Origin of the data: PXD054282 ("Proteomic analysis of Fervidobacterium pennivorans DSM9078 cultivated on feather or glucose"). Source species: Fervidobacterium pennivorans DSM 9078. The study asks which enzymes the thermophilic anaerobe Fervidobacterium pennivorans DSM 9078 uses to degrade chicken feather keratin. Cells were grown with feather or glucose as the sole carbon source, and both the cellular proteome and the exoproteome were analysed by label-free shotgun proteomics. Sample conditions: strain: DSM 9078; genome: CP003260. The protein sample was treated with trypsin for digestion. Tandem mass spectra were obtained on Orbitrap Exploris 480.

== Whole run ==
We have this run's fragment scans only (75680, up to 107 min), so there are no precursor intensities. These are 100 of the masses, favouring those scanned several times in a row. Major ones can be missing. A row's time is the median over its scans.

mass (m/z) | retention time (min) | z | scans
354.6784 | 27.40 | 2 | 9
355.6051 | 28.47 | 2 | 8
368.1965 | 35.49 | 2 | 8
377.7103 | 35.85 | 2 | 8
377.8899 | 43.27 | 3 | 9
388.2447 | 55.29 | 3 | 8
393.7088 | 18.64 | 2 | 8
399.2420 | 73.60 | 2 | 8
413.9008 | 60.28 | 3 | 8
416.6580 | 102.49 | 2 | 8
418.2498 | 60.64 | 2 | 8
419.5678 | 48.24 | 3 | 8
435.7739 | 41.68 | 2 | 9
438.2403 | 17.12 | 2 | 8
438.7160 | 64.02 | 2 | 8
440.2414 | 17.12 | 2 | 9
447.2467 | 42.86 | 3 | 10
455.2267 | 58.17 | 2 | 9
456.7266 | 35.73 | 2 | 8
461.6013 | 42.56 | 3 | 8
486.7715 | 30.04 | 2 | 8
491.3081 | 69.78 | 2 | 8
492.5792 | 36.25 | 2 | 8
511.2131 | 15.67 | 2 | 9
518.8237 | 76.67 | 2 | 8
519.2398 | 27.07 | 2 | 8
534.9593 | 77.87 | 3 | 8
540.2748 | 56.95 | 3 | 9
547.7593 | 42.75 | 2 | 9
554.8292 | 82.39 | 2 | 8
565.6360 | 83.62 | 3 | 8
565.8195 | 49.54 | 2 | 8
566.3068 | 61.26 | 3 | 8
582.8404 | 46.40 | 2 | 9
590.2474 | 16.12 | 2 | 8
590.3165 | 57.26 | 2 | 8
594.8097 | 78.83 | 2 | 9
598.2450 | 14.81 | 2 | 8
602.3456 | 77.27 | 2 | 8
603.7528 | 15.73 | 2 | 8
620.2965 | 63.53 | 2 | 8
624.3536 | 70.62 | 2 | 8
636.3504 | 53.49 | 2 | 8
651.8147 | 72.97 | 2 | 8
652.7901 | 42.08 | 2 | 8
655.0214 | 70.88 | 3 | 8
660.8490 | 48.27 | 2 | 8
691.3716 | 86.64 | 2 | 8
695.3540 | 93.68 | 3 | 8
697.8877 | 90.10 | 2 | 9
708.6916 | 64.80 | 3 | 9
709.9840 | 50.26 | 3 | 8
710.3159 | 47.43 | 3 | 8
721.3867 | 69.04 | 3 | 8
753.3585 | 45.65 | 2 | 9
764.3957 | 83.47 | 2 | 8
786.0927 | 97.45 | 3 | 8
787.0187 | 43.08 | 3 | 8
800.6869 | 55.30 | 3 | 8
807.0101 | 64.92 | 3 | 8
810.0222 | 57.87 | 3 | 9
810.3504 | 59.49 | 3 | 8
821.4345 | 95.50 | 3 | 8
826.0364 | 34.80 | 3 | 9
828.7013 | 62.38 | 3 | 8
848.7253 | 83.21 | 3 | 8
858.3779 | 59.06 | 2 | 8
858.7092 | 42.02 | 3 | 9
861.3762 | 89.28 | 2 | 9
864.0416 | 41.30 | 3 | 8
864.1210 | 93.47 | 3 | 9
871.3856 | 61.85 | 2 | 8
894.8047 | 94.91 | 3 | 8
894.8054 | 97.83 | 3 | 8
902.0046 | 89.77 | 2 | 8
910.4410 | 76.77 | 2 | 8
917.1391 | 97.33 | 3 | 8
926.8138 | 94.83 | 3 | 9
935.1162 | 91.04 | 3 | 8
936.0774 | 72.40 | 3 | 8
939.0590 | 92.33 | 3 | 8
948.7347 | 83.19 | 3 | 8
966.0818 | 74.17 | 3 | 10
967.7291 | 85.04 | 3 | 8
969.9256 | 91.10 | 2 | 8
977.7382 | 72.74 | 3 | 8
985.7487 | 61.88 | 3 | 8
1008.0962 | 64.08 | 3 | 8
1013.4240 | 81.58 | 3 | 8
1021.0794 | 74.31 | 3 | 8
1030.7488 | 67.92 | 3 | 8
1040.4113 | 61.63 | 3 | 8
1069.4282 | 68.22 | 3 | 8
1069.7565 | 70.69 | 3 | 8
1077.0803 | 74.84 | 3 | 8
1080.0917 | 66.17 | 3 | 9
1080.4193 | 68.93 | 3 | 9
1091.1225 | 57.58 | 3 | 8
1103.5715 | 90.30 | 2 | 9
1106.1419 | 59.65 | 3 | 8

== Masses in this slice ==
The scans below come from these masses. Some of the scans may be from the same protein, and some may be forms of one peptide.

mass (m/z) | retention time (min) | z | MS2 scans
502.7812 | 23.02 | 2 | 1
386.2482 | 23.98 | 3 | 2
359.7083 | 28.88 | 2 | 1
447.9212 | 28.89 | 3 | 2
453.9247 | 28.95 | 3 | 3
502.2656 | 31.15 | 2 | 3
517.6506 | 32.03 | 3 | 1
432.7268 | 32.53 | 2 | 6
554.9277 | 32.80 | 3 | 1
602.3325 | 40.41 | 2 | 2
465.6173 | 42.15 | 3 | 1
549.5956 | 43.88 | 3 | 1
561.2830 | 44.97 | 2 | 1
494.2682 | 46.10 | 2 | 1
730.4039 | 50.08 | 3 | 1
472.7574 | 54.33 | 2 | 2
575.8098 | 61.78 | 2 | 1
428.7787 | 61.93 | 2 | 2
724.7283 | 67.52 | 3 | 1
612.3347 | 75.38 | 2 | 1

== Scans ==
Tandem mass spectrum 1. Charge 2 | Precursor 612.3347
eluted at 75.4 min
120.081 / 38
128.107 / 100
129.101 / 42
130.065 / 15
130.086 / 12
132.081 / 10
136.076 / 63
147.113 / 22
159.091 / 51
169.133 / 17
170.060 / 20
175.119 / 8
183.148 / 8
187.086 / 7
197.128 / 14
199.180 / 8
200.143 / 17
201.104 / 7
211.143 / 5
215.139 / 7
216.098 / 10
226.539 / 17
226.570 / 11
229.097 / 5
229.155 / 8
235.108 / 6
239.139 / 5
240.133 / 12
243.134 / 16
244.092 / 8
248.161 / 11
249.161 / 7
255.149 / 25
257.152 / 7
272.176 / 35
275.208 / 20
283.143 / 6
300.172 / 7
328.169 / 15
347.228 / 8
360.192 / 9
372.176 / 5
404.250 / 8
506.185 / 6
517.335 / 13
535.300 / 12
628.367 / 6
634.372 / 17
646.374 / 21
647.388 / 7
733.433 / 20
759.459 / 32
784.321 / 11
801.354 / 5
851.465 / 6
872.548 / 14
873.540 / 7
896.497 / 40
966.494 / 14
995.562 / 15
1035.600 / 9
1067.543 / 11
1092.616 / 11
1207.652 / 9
Proposed sequence: MPVYVVGGFVR, probability 99%
Source protein: tRNA nucleotidyltransferase/poly(A) polymerase (Ferpe_1431, H9UDA9)
Explained peaks: F immonium at 120.081; Y immonium at 136.076; y1 at 175.119; a2 at 201.104; b2 at 229.097; a3 at 300.172; b3 at 328.169; int PVY at 360.192; y5 at 535.300; y6 at 634.372; y7 at 733.433; y8 at 896.497; y9 at 995.562; y10 at 1092.616
Apparently also in the isolation window: WLTNNGDYLLELEKK [z=3] - y1 at 147.113; y2 at 275.208; y3 at 404.250; y4 at 517.335; y5 at 646.374; y6 at 759.459; b7 at 801.354; y7 at 872.548; y8 at 1035.600; y10 at 1207.652

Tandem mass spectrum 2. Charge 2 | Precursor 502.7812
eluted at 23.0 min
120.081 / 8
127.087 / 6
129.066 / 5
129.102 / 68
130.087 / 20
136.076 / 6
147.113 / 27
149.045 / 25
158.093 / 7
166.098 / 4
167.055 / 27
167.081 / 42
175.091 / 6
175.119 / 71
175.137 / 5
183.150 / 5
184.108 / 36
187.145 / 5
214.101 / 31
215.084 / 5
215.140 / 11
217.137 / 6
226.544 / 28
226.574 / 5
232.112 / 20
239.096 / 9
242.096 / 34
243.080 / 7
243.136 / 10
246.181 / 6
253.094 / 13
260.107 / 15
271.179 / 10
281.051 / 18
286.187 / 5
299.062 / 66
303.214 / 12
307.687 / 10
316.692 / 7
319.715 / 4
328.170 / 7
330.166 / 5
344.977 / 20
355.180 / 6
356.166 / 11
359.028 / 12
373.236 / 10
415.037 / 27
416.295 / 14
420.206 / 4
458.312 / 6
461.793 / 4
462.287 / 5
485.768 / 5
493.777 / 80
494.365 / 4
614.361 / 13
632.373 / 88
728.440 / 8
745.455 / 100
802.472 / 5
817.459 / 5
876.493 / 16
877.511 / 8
Proposed sequence: QMIESLKR, probability 99%
Source protein: Protein translocase subunit yajC (Ferpe_1761, H9UE71)
Explained peaks: y1-NH3 at 158.093; y1 at 175.119; int IE-CO at 215.140; a2 at 232.112; b2-H2O at 242.096; b2-NH3 at 243.080; int IE at 243.136; b2 at 260.107; y2-NH3 at 286.187; y2 at 303.214; y5-H2O++ at 307.687; y5++ at 316.692; int IES at 330.166; b3-H2O at 355.180; b3-NH3 at 356.166; y6++ at 373.236; y3 at 416.295; precursor-H2O++ at 493.777; y5-H2O at 614.361; y5 at 632.373; y6-NH3 at 728.440; y6 at 745.455; y7 at 876.493

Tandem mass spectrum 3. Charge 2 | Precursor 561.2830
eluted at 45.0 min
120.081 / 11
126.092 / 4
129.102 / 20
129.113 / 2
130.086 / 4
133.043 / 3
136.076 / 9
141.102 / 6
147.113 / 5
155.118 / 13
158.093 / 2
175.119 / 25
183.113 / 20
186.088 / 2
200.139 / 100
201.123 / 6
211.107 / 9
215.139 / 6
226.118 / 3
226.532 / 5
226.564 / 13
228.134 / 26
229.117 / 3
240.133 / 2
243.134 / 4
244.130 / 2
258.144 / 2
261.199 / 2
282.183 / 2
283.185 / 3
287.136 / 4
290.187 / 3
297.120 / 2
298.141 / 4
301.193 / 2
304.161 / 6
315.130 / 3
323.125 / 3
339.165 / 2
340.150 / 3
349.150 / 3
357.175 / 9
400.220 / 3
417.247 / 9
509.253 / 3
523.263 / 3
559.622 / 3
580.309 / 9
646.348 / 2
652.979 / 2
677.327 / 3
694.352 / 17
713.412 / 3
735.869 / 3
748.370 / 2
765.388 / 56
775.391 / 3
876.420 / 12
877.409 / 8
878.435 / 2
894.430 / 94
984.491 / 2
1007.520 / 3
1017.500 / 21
Proposed sequence: NLEANYLER, probability 99%
Source protein: tRNA nucleotidyltransferase/poly(A) polymerase (Ferpe_1431, H9UDA9)
Explained peaks: R immonium at 129.113; Y immonium at 136.076; y1-NH3 at 158.093; y1 at 175.119; int AN at 186.088; a2 at 200.139; b2-NH3 at 211.107; int LE-CO at 215.139; b2 at 228.134; int LE at 243.134; y2-NH3 at 287.136; int EAN-H2O at 297.120; y2 at 304.161; int EAN at 315.130; b3-H2O at 339.165; b3-NH3 at 340.150; int ANY at 349.150; b3 at 357.175; y3-NH3 at 400.220; y3 at 417.247; y4 at 580.309; y5-NH3 at 677.327; y5 at 694.352; y6 at 765.388; y7-H2O at 876.420; y7-NH3 at 877.409; y7 at 894.430; y8 at 1007.520

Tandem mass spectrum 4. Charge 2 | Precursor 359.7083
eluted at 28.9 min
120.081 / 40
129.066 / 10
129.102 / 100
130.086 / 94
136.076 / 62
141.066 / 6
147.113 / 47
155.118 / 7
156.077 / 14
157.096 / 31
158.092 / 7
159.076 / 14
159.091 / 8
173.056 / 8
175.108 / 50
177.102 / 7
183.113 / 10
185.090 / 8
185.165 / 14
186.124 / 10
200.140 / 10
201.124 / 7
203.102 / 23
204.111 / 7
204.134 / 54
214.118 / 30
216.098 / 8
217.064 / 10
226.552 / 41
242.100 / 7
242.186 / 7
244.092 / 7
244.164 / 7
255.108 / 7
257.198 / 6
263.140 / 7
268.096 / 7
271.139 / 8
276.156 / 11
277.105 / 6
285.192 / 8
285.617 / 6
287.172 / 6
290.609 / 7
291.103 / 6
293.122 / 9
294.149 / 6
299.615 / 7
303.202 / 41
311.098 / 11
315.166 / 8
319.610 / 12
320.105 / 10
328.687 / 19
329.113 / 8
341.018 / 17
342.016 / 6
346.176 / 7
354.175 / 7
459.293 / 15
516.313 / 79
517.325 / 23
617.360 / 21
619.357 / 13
Proposed sequence: TTGGVVGK, probability 99%
Source protein: Protein translocase subunit yajC (Ferpe_1761, H9UE71)
Explained peaks: y1-H2O at 129.102; y1-NH3 at 130.086; y1 at 147.113; a2 at 175.108; b2-H2O at 185.090; y2-H2O at 186.124; b2 at 203.102; y2 at 204.134; int GGV at 214.118; int TGG at 216.098; y3-H2O at 285.192; y3 at 303.202; int TGGV at 315.166; y5 at 459.293; y6 at 516.313; y7 at 617.360

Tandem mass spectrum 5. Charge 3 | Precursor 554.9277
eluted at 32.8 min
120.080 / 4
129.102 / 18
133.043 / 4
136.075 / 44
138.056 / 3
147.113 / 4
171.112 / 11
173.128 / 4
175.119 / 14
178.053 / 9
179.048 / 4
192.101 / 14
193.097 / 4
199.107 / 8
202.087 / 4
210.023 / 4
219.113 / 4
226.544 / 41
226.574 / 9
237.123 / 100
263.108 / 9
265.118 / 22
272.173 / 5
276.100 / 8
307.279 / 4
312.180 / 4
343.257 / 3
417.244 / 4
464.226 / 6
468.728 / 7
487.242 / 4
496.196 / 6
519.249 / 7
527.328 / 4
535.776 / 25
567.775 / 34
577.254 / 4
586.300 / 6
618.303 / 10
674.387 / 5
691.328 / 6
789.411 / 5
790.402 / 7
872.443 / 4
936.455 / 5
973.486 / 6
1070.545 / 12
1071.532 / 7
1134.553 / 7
Proposed sequence: TYYTPTM[+15.9949]DEKLER, probability 99%
Source protein: tRNA nucleotidyltransferase/poly(A) polymerase (Ferpe_1431, H9UDA9)
Explained peaks: Y immonium at 136.075; int TP-CO at 171.112; y1 at 175.119; int TP at 199.107; a2 at 237.123; b2 at 265.118; y3 at 417.244; y7++ at 468.728; y8++ at 519.249; y4-H2O at 527.328; y9-CH4SO++ at 535.776; y9++ at 567.775; y10-CH4SO++ at 586.300; y10++ at 618.303; y5 at 674.387; y11-NH3++ at 691.328; y6 at 789.411; y7-CH4SO at 872.443; y7 at 936.455; y9-CH4SO at 1070.545; y9 at 1134.553

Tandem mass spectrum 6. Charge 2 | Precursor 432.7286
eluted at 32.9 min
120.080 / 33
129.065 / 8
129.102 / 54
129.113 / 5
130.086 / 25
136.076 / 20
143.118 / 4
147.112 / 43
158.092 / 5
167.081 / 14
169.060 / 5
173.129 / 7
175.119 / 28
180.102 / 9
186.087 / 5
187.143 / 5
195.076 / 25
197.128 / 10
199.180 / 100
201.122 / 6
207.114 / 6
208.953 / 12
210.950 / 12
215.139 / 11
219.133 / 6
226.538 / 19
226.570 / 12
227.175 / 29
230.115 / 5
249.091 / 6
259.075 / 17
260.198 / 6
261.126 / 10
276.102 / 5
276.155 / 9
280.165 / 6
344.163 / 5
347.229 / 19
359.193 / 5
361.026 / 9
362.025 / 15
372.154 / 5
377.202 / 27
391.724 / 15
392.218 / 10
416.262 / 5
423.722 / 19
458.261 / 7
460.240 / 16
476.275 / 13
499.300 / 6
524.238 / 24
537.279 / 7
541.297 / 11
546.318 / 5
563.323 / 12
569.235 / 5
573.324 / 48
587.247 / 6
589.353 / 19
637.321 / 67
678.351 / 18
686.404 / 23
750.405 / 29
Proposed sequence: QM[+15.9949]IESLK, probability 99%
Source protein: Protein translocase subunit yajC (Ferpe_1761, H9UE71)
Explained peaks: y1-H2O at 129.102; y1-NH3 at 130.086; y1 at 147.112; b2-NH3 at 259.075; y2 at 260.198; b2 at 276.102; y3 at 347.229; b3-NH3 at 372.154; precursor-H2O++ at 423.722; y4-H2O at 458.261; y4 at 476.275; b5-H2O at 587.247; y5 at 589.353
Apparently also in the isolation window: LLIM[+15.9949]TEK [z=2] - b2 at 227.175; y2 at 276.155; y3 at 377.202; y4 at 524.238; y5 at 637.321; y6 at 750.405

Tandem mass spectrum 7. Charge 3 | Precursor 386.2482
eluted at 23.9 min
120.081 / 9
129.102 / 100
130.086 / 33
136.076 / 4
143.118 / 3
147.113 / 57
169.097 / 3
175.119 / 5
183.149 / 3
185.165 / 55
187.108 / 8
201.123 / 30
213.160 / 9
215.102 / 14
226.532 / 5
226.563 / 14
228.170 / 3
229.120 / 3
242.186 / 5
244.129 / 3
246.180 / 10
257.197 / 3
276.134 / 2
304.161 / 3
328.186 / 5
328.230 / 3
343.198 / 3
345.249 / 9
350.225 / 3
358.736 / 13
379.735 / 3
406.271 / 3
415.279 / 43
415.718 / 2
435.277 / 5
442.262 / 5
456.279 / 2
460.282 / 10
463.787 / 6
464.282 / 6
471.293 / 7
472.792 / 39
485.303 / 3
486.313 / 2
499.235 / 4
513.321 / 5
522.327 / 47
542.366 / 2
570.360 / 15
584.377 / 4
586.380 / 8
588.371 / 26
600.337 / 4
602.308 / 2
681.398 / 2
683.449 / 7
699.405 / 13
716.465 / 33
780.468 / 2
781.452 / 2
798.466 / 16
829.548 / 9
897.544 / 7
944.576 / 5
Proposed sequence: IVDIKKDVVK, probability 99%
Source protein: Protein translocase subunit yajC (Ferpe_1761, H9UE71)
Explained peaks: y1-H2O at 129.102; y1-NH3 at 130.086; y1 at 147.113; a2 at 185.165; int VD-CO at 187.108; int DI-CO at 201.123; b2 at 213.160; int VD at 215.102; y2-H2O at 228.170; int DI at 229.120; int IK at 242.186; int KD at 244.129; y2 at 246.180; int KK at 257.197; b3 at 328.186; int KDV at 343.198; y3 at 345.249; y6-NH3++ at 350.225; y6++ at 358.736; y7-H2O++ at 406.271; y7++ at 415.279; y4-H2O at 442.262; b8++ at 456.279; y8-H2O++ at 463.787; y8-NH3++ at 464.282; int KKDV at 471.293; y8++ at 472.792; y9-H2O++ at 513.321; y9++ at 522.327; y5-H2O at 570.360; y5 at 588.371; y6 at 716.465; y7 at 829.548; y8 at 944.576

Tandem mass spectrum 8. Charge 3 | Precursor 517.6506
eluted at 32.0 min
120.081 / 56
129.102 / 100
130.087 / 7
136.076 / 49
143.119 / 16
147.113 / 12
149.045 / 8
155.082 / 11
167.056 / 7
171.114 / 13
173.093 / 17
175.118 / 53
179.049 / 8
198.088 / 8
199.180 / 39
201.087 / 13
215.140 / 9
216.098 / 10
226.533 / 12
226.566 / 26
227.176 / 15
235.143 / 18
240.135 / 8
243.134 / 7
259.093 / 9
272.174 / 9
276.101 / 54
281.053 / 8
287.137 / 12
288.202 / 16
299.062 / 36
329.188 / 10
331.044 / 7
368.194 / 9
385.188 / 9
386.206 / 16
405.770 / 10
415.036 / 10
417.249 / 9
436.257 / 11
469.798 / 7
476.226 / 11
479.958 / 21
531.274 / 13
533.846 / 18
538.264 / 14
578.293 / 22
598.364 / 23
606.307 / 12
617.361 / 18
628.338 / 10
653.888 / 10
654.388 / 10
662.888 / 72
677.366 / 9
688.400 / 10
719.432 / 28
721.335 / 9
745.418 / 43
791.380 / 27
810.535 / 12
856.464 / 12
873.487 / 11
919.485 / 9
Proposed sequence: ILEEKQPLVAVRR, probability 99%
Source protein: tRNA nucleotidyltransferase/poly(A) polymerase (Ferpe_1431, H9UDA9)
Explained peaks: y1 at 175.118; a2 at 199.180; b2 at 227.176; int EKQ-H2O at 368.194; int EKQ at 386.206; y7++ at 405.770; y8++ at 469.798; y12+++ at 479.958; y9++ at 533.846; y10++ at 598.364; y11-H2O++ at 653.888; y11-H2O++ iso1 at 654.388; y11++ at 662.888; y12++ at 719.432; y7 at 810.535

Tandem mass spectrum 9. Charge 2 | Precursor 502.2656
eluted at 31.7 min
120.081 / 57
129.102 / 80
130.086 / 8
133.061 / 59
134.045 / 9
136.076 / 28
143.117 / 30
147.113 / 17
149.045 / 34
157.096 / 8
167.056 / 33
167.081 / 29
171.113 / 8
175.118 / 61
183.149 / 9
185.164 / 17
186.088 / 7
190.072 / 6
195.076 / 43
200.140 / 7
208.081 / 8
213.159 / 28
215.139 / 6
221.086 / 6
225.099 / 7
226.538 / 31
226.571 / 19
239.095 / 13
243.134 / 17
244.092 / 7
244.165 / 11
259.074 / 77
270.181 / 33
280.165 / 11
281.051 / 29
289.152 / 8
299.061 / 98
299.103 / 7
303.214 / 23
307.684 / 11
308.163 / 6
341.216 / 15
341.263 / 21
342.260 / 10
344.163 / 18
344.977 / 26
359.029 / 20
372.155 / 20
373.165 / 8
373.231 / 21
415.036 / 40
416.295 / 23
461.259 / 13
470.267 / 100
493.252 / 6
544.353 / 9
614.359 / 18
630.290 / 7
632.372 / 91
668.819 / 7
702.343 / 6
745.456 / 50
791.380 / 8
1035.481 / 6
Relative to scan 2, the neutral mass is about 1.03 Da lighter. Recurring here: scan 2's y1, y2, y3, y5, y6 and y6++. Moved by the same mass: scan 2's b2 to 259.074.
Proposed sequence: [-17.0265]-QM[+15.9949]IESLKR, probability 99%
Source protein: Protein translocase subunit yajC (Ferpe_1761, H9UE71)
Explained peaks: y1 at 175.118; b2-CH4SO at 195.076; b2 at 259.074; y2 at 303.214; y5-H2O++ at 307.684; b3-CH4SO at 308.163; a3 at 344.163; b3 at 372.155; y6++ at 373.231; y3 at 416.295; precursor-CH4SO++ at 470.267; y5-H2O at 614.359; y5 at 632.372; y6 at 745.456

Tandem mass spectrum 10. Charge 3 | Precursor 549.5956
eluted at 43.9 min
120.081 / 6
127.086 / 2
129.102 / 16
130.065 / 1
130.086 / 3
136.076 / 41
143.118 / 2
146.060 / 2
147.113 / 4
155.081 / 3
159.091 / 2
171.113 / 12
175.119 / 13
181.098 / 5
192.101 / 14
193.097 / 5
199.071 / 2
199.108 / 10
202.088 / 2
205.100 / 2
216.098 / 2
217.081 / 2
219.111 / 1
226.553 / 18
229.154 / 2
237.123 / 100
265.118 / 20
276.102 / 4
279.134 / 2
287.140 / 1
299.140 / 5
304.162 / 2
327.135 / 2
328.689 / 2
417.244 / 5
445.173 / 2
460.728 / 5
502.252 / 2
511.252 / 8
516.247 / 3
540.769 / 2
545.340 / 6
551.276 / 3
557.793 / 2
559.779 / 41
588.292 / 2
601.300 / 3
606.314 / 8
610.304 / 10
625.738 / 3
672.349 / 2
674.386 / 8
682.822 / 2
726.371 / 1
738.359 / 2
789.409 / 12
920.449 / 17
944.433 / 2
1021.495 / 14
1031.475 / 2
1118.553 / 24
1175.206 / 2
Against scan 5, the neutral mass is about 16.00 Da lighter. Shared peaks include that scan's b2, y1, y3, y5 and y6. Shifted by that mass, divided by the ion's charge: scan 5's y7 to 920.449, y7++ to 460.728, y8++ to 511.252, y9 to 1118.553, y9++ to 559.779.
Proposed sequence: TYYTPTMDEKLER, probability 99%
Source protein: tRNA nucleotidyltransferase/poly(A) polymerase (Ferpe_1431, H9UDA9)
Explained peaks: Y immonium at 136.076; int TP-CO at 171.113; y1 at 175.119; int TP-H2O at 181.098; int TP at 199.108; a2 at 237.123; b2 at 265.118; int YY-CO at 299.140; y2 at 304.162; int YY at 327.135; y5-H2O++ at 328.689; y3 at 417.244; int PTMD at 445.173; y7++ at 460.728; y8-H2O++ at 502.252; y8++ at 511.252; y4 at 545.340; y9++ at 559.779; y10-H2O++ at 601.300; y10++ at 610.304; y5 at 674.386; y6 at 789.409; y7 at 920.449; y8 at 1021.495; y9 at 1118.553

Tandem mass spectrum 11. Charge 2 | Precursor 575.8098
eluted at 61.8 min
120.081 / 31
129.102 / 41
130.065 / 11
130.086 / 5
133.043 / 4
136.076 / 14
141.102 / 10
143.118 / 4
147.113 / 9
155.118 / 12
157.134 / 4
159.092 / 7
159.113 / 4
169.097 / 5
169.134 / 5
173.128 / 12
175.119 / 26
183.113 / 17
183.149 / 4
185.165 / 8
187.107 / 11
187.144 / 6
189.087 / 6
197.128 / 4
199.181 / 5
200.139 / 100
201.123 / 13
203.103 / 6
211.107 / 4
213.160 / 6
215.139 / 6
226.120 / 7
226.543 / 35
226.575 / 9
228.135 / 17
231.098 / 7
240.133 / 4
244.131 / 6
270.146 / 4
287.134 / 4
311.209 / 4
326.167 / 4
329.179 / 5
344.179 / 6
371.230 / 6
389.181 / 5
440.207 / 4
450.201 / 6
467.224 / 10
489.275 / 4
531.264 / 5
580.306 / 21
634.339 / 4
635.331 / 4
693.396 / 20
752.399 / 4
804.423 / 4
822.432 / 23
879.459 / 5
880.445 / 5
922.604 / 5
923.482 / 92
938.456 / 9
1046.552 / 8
Proposed sequence: NITEIIYER, probability 99%
Source protein: tRNA nucleotidyltransferase/poly(A) polymerase (Ferpe_1431, H9UDA9)
Explained peaks: Y immonium at 136.076; y1 at 175.119; int IT-CO at 187.144; int IT-H2O at 197.128; a2 at 200.139; int TE-CO at 203.103; b2-NH3 at 211.107; int IT at 215.139; b2 at 228.135; int TE at 231.098; y2-NH3 at 287.134; b3 at 329.179; int ITE at 344.179; b4-H2O at 440.207; y3-NH3 at 450.201; y3 at 467.224; y4 at 580.306; y5 at 693.396; y6-H2O at 804.423; y6 at 822.432; y7 at 923.482

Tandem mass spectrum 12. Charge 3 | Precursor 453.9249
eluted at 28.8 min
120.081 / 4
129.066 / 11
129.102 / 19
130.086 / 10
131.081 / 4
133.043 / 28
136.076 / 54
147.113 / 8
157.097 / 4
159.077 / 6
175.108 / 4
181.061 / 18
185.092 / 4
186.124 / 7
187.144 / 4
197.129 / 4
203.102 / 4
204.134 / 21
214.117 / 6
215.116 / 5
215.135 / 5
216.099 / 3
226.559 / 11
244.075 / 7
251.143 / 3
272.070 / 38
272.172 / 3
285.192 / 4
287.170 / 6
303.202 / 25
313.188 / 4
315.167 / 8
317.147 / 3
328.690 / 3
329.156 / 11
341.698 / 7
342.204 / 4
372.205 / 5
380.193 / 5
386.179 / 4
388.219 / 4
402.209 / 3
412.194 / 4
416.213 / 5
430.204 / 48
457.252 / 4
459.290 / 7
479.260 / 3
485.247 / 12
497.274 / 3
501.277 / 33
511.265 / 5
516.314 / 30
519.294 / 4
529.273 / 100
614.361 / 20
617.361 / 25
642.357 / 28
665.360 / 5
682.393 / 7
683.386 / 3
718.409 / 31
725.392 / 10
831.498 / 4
Relative to scan 4, the neutral mass is about 641.35 Da heavier. The peaks in common include scan 4's y1, y2, y3, y5, y6 and y7.
Proposed sequence: RGDTVITTGGVVGK, probability 99%
Source protein: Protein translocase subunit yajC (Ferpe_1761, H9UE71)
Explained peaks: y1-H2O at 129.102; y1-NH3 at 130.086; int TG-CO at 131.081; y1 at 147.113; int GV at 157.097; int TG at 159.077; int TT-CO at 175.108; int TT-H2O at 185.092; y2-H2O at 186.124; int TT at 203.102; y2 at 204.134; int GGV at 214.117; int TGG at 216.099; y3-H2O at 285.192; y3 at 303.202; int GGVV at 313.188; int TGGV at 315.167; int TTGG at 317.147; b3 at 329.156; b7++ at 372.205; a4 at 402.209; b4-H2O at 412.194; b4 at 430.204; y5 at 459.290; a5 at 501.277; b5-H2O at 511.265; y6 at 516.314; b5 at 529.273; a6 at 614.361; y7 at 617.361; b6 at 642.357; y8 at 718.409; b7-H2O at 725.392; y9 at 831.498

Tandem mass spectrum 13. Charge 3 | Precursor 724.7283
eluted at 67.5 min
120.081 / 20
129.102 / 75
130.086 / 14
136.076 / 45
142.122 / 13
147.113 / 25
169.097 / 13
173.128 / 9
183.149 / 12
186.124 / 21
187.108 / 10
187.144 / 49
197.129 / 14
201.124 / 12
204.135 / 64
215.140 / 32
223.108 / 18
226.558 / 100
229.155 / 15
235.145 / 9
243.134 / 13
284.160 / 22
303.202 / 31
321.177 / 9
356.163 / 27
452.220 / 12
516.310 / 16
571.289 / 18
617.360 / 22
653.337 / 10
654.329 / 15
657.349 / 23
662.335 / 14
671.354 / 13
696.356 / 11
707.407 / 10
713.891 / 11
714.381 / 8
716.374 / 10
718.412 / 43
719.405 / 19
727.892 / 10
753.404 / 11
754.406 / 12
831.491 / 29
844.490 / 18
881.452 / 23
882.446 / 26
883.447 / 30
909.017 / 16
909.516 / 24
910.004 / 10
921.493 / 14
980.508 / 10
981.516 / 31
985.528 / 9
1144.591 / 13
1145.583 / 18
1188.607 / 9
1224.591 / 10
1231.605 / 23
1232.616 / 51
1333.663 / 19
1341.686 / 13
Relative to scan 12, this peptide measures about 812.41 Da heavier. Shared peaks include scan 12's y1, y2, y3, y6, y7, y8 and y9. Shifted by that mass: scan 12's b5 to 1341.686 (b12 here).
Proposed sequence: [-17.0265]-QMIESLKRGDTVITTGGVVGK, probability 99%
Source protein: Protein translocase subunit yajC (Ferpe_1761, H9UE71)
Explained peaks: y1-H2O at 129.102; y1-NH3 at 130.086; y1 at 147.113; y2-H2O at 186.124; y2-NH3 at 187.108; y2 at 204.135; y3 at 303.202; b3 at 356.163; y6 at 516.310; b10++ at 571.289; y7 at 617.360; b12-H2O++ at 662.335; b12++ at 671.354; y8 at 718.412; b13++ at 727.892; y9 at 831.491; y17++ at 844.490; y18++ at 909.017; y18++ iso1 at 909.516; b11-H2O at 1224.591; b12 at 1341.686

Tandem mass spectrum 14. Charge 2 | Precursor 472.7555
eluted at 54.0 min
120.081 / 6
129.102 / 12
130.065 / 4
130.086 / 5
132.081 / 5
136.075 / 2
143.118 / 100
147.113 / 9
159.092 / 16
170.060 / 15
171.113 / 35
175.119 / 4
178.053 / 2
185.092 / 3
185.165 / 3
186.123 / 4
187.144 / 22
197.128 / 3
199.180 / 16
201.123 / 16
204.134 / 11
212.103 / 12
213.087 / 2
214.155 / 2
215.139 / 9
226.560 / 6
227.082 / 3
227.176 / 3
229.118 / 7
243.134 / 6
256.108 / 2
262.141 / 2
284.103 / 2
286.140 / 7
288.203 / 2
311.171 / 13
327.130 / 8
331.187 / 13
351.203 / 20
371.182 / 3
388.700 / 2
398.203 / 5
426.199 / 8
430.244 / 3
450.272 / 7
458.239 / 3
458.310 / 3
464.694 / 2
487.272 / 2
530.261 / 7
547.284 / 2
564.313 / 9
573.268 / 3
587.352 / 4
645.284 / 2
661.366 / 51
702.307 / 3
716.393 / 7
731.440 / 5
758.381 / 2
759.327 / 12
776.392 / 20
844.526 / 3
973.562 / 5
Proposed sequence: DLEEGIIR, probability 75%
Source protein: tRNA nucleotidyltransferase/poly(A) polymerase (Ferpe_1431, H9UDA9), if the peptide is right
Explained peaks: y1 at 175.119; a2 at 201.123; b2 at 229.118; y2 at 288.203; y4 at 458.310; y5 at 587.352; y6 at 716.393
Apparently also in the isolation window: GLDPNVFGK [z=2] - y1 at 147.113; b2 at 171.113; y2 at 204.134; b3 at 286.140; y3 at 351.203; y4 at 450.272; y5 at 564.313; y6 at 661.366; y7 at 776.392

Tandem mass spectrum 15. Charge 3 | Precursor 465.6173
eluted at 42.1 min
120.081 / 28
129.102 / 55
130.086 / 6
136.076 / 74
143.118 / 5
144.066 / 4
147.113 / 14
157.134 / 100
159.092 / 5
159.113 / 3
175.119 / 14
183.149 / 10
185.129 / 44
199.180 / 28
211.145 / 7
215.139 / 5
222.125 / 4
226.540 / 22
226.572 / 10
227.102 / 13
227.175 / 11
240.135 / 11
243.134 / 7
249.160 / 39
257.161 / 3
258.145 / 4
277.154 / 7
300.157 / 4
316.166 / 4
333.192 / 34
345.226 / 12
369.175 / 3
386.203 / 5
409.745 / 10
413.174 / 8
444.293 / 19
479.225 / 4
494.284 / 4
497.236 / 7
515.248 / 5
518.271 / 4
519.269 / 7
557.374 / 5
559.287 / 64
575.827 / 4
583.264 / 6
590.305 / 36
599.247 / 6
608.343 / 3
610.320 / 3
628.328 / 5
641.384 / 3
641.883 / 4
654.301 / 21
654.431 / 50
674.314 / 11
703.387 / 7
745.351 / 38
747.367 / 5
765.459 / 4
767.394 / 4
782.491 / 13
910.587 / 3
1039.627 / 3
Against scan 8, this peptide measures about 156.10 Da lighter. The peaks in common include that scan's b2 and y1. Moved by the same mass, divided by the ion's charge: that scan's y7 to 654.431 (y6 here), y12++ to 641.384 (y11++ here).
Proposed sequence: ILEEKQPLVAVR, probability 99%
Source protein: tRNA nucleotidyltransferase/poly(A) polymerase (Ferpe_1431, H9UDA9)
Explained peaks: y1 at 175.119; a2 at 199.180; b2 at 227.175; y2-NH3 at 257.161; y3 at 345.226; y4 at 444.293; y5 at 557.374; y10-H2O++ at 575.827; y11++ at 641.384; y11++ iso1 at 641.883; y6 at 654.431; y7-NH3 at 765.459; y7 at 782.491; y8 at 910.587; y9 at 1039.627

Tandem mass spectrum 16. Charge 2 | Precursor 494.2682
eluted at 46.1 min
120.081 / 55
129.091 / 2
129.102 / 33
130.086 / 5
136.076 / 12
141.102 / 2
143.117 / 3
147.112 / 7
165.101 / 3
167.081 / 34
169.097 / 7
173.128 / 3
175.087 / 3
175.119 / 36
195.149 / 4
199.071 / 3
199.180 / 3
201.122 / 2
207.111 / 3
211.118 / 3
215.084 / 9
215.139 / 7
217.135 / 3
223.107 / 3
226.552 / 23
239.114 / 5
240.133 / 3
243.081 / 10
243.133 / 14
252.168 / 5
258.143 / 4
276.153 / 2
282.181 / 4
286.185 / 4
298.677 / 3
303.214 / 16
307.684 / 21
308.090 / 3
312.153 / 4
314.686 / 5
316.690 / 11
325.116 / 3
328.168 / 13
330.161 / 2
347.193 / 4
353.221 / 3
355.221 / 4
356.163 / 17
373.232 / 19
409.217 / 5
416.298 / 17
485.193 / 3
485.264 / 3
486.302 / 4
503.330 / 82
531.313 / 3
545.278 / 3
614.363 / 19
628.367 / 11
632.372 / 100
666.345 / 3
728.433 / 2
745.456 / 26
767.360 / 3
Relative to scan 9, this peptide measures about 15.99 Da lighter. Recurring here: scan 9's y1, y2, y3, y5, y6 and y6++. Shifted by that mass: that scan's b2 to 243.081, b3 to 356.163.
Proposed sequence: [-17.0265]-QMIESLKR, probability 99%
Source protein: Protein translocase subunit yajC (Ferpe_1761, H9UE71)
Explained peaks: int SL-CO at 173.128; y1 at 175.119; int SL at 201.122; a2 at 215.084; int IE-CO at 215.139; b2 at 243.081; int IE at 243.133; y4++ at 252.168; y2-NH3 at 286.185; y2 at 303.214; y5-H2O++ at 307.684; y5++ at 316.690; a3 at 328.168; b3 at 356.163; y6++ at 373.232; y3 at 416.298; precursor-H2O++ at 485.264; y4-NH3 at 486.302; y4 at 503.330; y5-H2O at 614.363; y5 at 632.372; y6-NH3 at 728.433; y6 at 745.456

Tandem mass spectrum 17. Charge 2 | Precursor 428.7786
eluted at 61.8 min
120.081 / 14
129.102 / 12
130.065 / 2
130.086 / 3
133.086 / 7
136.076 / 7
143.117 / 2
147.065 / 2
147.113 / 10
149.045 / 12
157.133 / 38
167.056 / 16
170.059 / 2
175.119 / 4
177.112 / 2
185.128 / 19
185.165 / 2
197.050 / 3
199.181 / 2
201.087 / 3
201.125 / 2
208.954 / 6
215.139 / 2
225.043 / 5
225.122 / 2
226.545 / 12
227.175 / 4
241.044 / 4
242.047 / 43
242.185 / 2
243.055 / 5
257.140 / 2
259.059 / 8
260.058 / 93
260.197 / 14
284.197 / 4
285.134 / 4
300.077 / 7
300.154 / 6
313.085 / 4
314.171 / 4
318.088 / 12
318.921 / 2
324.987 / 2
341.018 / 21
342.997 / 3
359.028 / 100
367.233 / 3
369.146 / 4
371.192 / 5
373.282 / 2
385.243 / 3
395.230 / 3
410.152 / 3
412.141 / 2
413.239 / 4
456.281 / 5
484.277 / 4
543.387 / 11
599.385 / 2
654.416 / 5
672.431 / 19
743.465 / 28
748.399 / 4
Proposed sequence: LAELGILK, probability 98%
Source protein: tRNA nucleotidyltransferase/poly(A) polymerase (Ferpe_1431, H9UDA9)
Explained peaks: y1-H2O at 129.102; y1-NH3 at 130.086; y1 at 147.113; a2 at 157.133; b2 at 185.128; y2-H2O at 242.185; y2 at 260.197; int LGI at 284.197; int ELG at 300.154; b3 at 314.171; int AELG at 371.192; y3 at 373.282; int ELGI at 413.239; a5 at 456.281; b5 at 484.277; y5 at 543.387; y6-H2O at 654.416; y6 at 672.431; y7 at 743.465

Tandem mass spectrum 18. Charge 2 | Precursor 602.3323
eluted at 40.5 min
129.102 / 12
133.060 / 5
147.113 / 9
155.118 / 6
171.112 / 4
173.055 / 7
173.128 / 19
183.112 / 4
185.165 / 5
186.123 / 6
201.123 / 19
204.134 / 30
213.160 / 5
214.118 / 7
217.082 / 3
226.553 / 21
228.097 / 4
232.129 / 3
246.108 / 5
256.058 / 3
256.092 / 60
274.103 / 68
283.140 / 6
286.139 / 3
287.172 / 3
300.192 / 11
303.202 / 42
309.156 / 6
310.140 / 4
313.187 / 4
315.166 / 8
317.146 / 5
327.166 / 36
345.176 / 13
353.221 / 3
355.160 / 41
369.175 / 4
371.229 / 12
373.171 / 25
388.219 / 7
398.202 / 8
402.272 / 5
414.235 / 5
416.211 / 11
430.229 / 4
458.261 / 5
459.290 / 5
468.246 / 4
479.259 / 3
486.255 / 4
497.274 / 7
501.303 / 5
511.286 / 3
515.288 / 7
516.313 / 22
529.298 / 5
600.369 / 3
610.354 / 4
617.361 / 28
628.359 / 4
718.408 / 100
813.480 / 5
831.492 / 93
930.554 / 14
Compared with scan 12, the neutral mass is about 156.10 Da lighter. The peaks in common include that scan's y1, y2, y3, y5, y6, y7, y8 and y9. Moved by the same mass: scan 12's b3 to 173.055 (b2 here), b4 to 274.103 (b3 here), b5 to 373.171 (b4 here), b6 to 486.255 (b5 here).
Proposed sequence: GDTVITTGGVVGK, probability 99%
Source protein: Protein translocase subunit yajC (Ferpe_1761, H9UE71)
Explained peaks: y1-H2O at 129.102; y1 at 147.113; b2 at 173.055; int TV-CO at 173.128; int TV-H2O at 183.112; int VI-CO at 185.165; y2-H2O at 186.123; int TV at 201.123; y2 at 204.134; int VI at 213.160; int GGV at 214.118; int DT at 217.082; a3 at 246.108; b3-H2O at 256.092; b3 at 274.103; y3 at 303.202; int GGVV at 313.187; int TGGV at 315.166; int TTGG at 317.146; a4 at 345.176; b4-H2O at 355.160; b4 at 373.171; y4 at 402.272; a5 at 458.261; y5 at 459.290; b5-H2O at 468.246; b5 at 486.255; y6 at 516.313; y7 at 617.361; y8 at 718.408; y9-H2O at 813.480; y9 at 831.492; y10 at 930.554

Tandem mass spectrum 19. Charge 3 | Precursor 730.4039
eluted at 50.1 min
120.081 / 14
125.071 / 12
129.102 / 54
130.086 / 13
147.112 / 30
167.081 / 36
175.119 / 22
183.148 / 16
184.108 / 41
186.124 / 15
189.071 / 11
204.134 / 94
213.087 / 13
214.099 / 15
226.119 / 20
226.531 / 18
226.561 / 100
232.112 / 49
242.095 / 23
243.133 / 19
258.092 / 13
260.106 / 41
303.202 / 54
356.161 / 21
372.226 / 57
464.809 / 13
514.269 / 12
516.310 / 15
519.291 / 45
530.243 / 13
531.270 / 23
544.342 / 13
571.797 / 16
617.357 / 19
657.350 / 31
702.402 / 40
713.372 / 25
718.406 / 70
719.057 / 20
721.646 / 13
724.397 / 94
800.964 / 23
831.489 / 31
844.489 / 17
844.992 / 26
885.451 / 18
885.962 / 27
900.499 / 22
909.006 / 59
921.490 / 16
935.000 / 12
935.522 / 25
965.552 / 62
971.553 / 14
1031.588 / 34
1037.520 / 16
Compared with scan 13, the neutral mass is about 17.03 Da heavier. Shared peaks include scan 13's y2, y3, y6, y7, y8, y9, y17++ and y18++.
Proposed sequence: QMIESLKRGDTVITTGGVVGK, probability 99%
Source protein: Protein translocase subunit yajC (Ferpe_1761, H9UE71)
Explained peaks: y1-H2O at 129.102; y1-NH3 at 130.086; y1 at 147.112; y2-H2O at 186.124; y2 at 204.134; a2 at 232.112; b2-H2O at 242.095; int IE at 243.133; b2 at 260.106; y3 at 303.202; b3-NH3 at 356.161; y6 at 516.310; y7 at 617.357; y8 at 718.406; precursor-H2O+++ at 724.397; y16++ at 800.964; y9 at 831.489; y17++ at 844.489; y17++ iso1 at 844.992; b17-H2O++ at 885.451; b17-NH3++ at 885.962; y18-NH3++ at 900.499; y18++ at 909.006; b18-H2O++ at 935.000; y19++ at 965.552

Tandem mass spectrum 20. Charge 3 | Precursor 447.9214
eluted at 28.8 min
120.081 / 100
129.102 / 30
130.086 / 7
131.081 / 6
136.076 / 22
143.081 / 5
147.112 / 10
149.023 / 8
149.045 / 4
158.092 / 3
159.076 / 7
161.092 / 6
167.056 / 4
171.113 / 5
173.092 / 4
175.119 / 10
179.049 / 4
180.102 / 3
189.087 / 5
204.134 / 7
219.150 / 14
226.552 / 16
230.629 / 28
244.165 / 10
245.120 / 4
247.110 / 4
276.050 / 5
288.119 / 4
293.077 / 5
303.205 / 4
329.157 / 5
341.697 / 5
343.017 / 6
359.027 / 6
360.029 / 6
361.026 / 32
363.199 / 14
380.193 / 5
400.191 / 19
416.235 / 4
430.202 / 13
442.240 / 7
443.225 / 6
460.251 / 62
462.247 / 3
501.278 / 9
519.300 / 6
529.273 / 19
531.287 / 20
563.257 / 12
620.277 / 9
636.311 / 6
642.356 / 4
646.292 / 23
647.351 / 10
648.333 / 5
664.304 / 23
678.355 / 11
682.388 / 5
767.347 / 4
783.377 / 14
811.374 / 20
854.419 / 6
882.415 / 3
Proposed sequence: RGDTVIT[-18.0106]TGGVVGK, probability 30% or RGDTVITT[-18.0106]GGVVGK, probability 10%
Localization is not certain.
Source protein: Protein translocase subunit yajC (Ferpe_1761, H9UE71), if the peptide is right
Explained peaks (first sequence): y1-H2O at 129.102; y1-NH3 at 130.086; y1 at 147.112; y2 at 204.134; y3 at 303.205; b3 at 329.157; y8-H2O++ at 341.697; b7++ at 363.199; b4 at 430.202; b9++ at 442.240; a5 at 501.278; b5 at 529.273; b6 at 642.356; y8-H2O at 682.388

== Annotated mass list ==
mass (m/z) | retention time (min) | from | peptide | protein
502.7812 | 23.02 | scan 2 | QMIESLKR | Protein translocase subunit yajC (H9UE71)
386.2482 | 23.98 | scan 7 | IVDIKKDVVK | Protein translocase subunit yajC (H9UE71)
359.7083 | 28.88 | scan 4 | TTGGVVGK | Protein translocase subunit yajC (H9UE71)
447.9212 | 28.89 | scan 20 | RGDTVIT[-18.0106]TGGVVGK (only a guess) | Protein translocase subunit yajC (H9UE71), if the peptide is right
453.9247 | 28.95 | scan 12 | RGDTVITTGGVVGK | Protein translocase subunit yajC (H9UE71)
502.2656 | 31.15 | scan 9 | [-17.0265]-QM[+15.9949]IESLKR | Protein translocase subunit yajC (H9UE71)
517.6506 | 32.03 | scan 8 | ILEEKQPLVAVRR | tRNA nucleotidyltransferase/poly(A) polymerase (H9UDA9)
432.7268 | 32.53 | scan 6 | QM[+15.9949]IESLK | Protein translocase subunit yajC (H9UE71)
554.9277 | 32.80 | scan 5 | TYYTPTM[+15.9949]DEKLER | tRNA nucleotidyltransferase/poly(A) polymerase (H9UDA9)
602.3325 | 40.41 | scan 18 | GDTVITTGGVVGK | Protein translocase subunit yajC (H9UE71)
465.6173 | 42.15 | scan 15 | ILEEKQPLVAVR | tRNA nucleotidyltransferase/poly(A) polymerase (H9UDA9)
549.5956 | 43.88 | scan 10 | TYYTPTMDEKLER | tRNA nucleotidyltransferase/poly(A) polymerase (H9UDA9)
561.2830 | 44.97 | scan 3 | NLEANYLER | tRNA nucleotidyltransferase/poly(A) polymerase (H9UDA9)
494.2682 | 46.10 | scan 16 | [-17.0265]-QMIESLKR | Protein translocase subunit yajC (H9UE71)
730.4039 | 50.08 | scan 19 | QMIESLKRGDTVITTGGVVGK | Protein translocase subunit yajC (H9UE71)
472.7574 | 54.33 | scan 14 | DLEEGIIR (uncertain) | tRNA nucleotidyltransferase/poly(A) polymerase (H9UDA9), if the peptide is right
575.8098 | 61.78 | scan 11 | NITEIIYER | tRNA nucleotidyltransferase/poly(A) polymerase (H9UDA9)
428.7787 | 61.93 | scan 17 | LAELGILK | tRNA nucleotidyltransferase/poly(A) polymerase (H9UDA9)
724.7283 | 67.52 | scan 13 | [-17.0265]-QMIESLKRGDTVITTGGVVGK | Protein translocase subunit yajC (H9UE71)
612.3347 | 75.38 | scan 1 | MPVYVVGGFVR | tRNA nucleotidyltransferase/poly(A) polymerase (H9UDA9)

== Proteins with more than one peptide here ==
- Scans 1, 3, 5, 8, 10, 11, 15 and 17: 7 peptides of tRNA nucleotidyltransferase/poly(A) polymerase (Ferpe_1431, H9UDA9). These scans cover residues 457-465, 486-496, 654-662, 675-695 and 701-713 of its 891 residues. Scan 14 may belong here too.
- Scans 2, 4, 6, 7, 9, 12, 13, 16, 18 and 19: 7 peptides of Protein translocase subunit yajC (Ferpe_1761, H9UE71). These scans cover residues 58-88 of its 122 residues. Scan 20 may belong here too.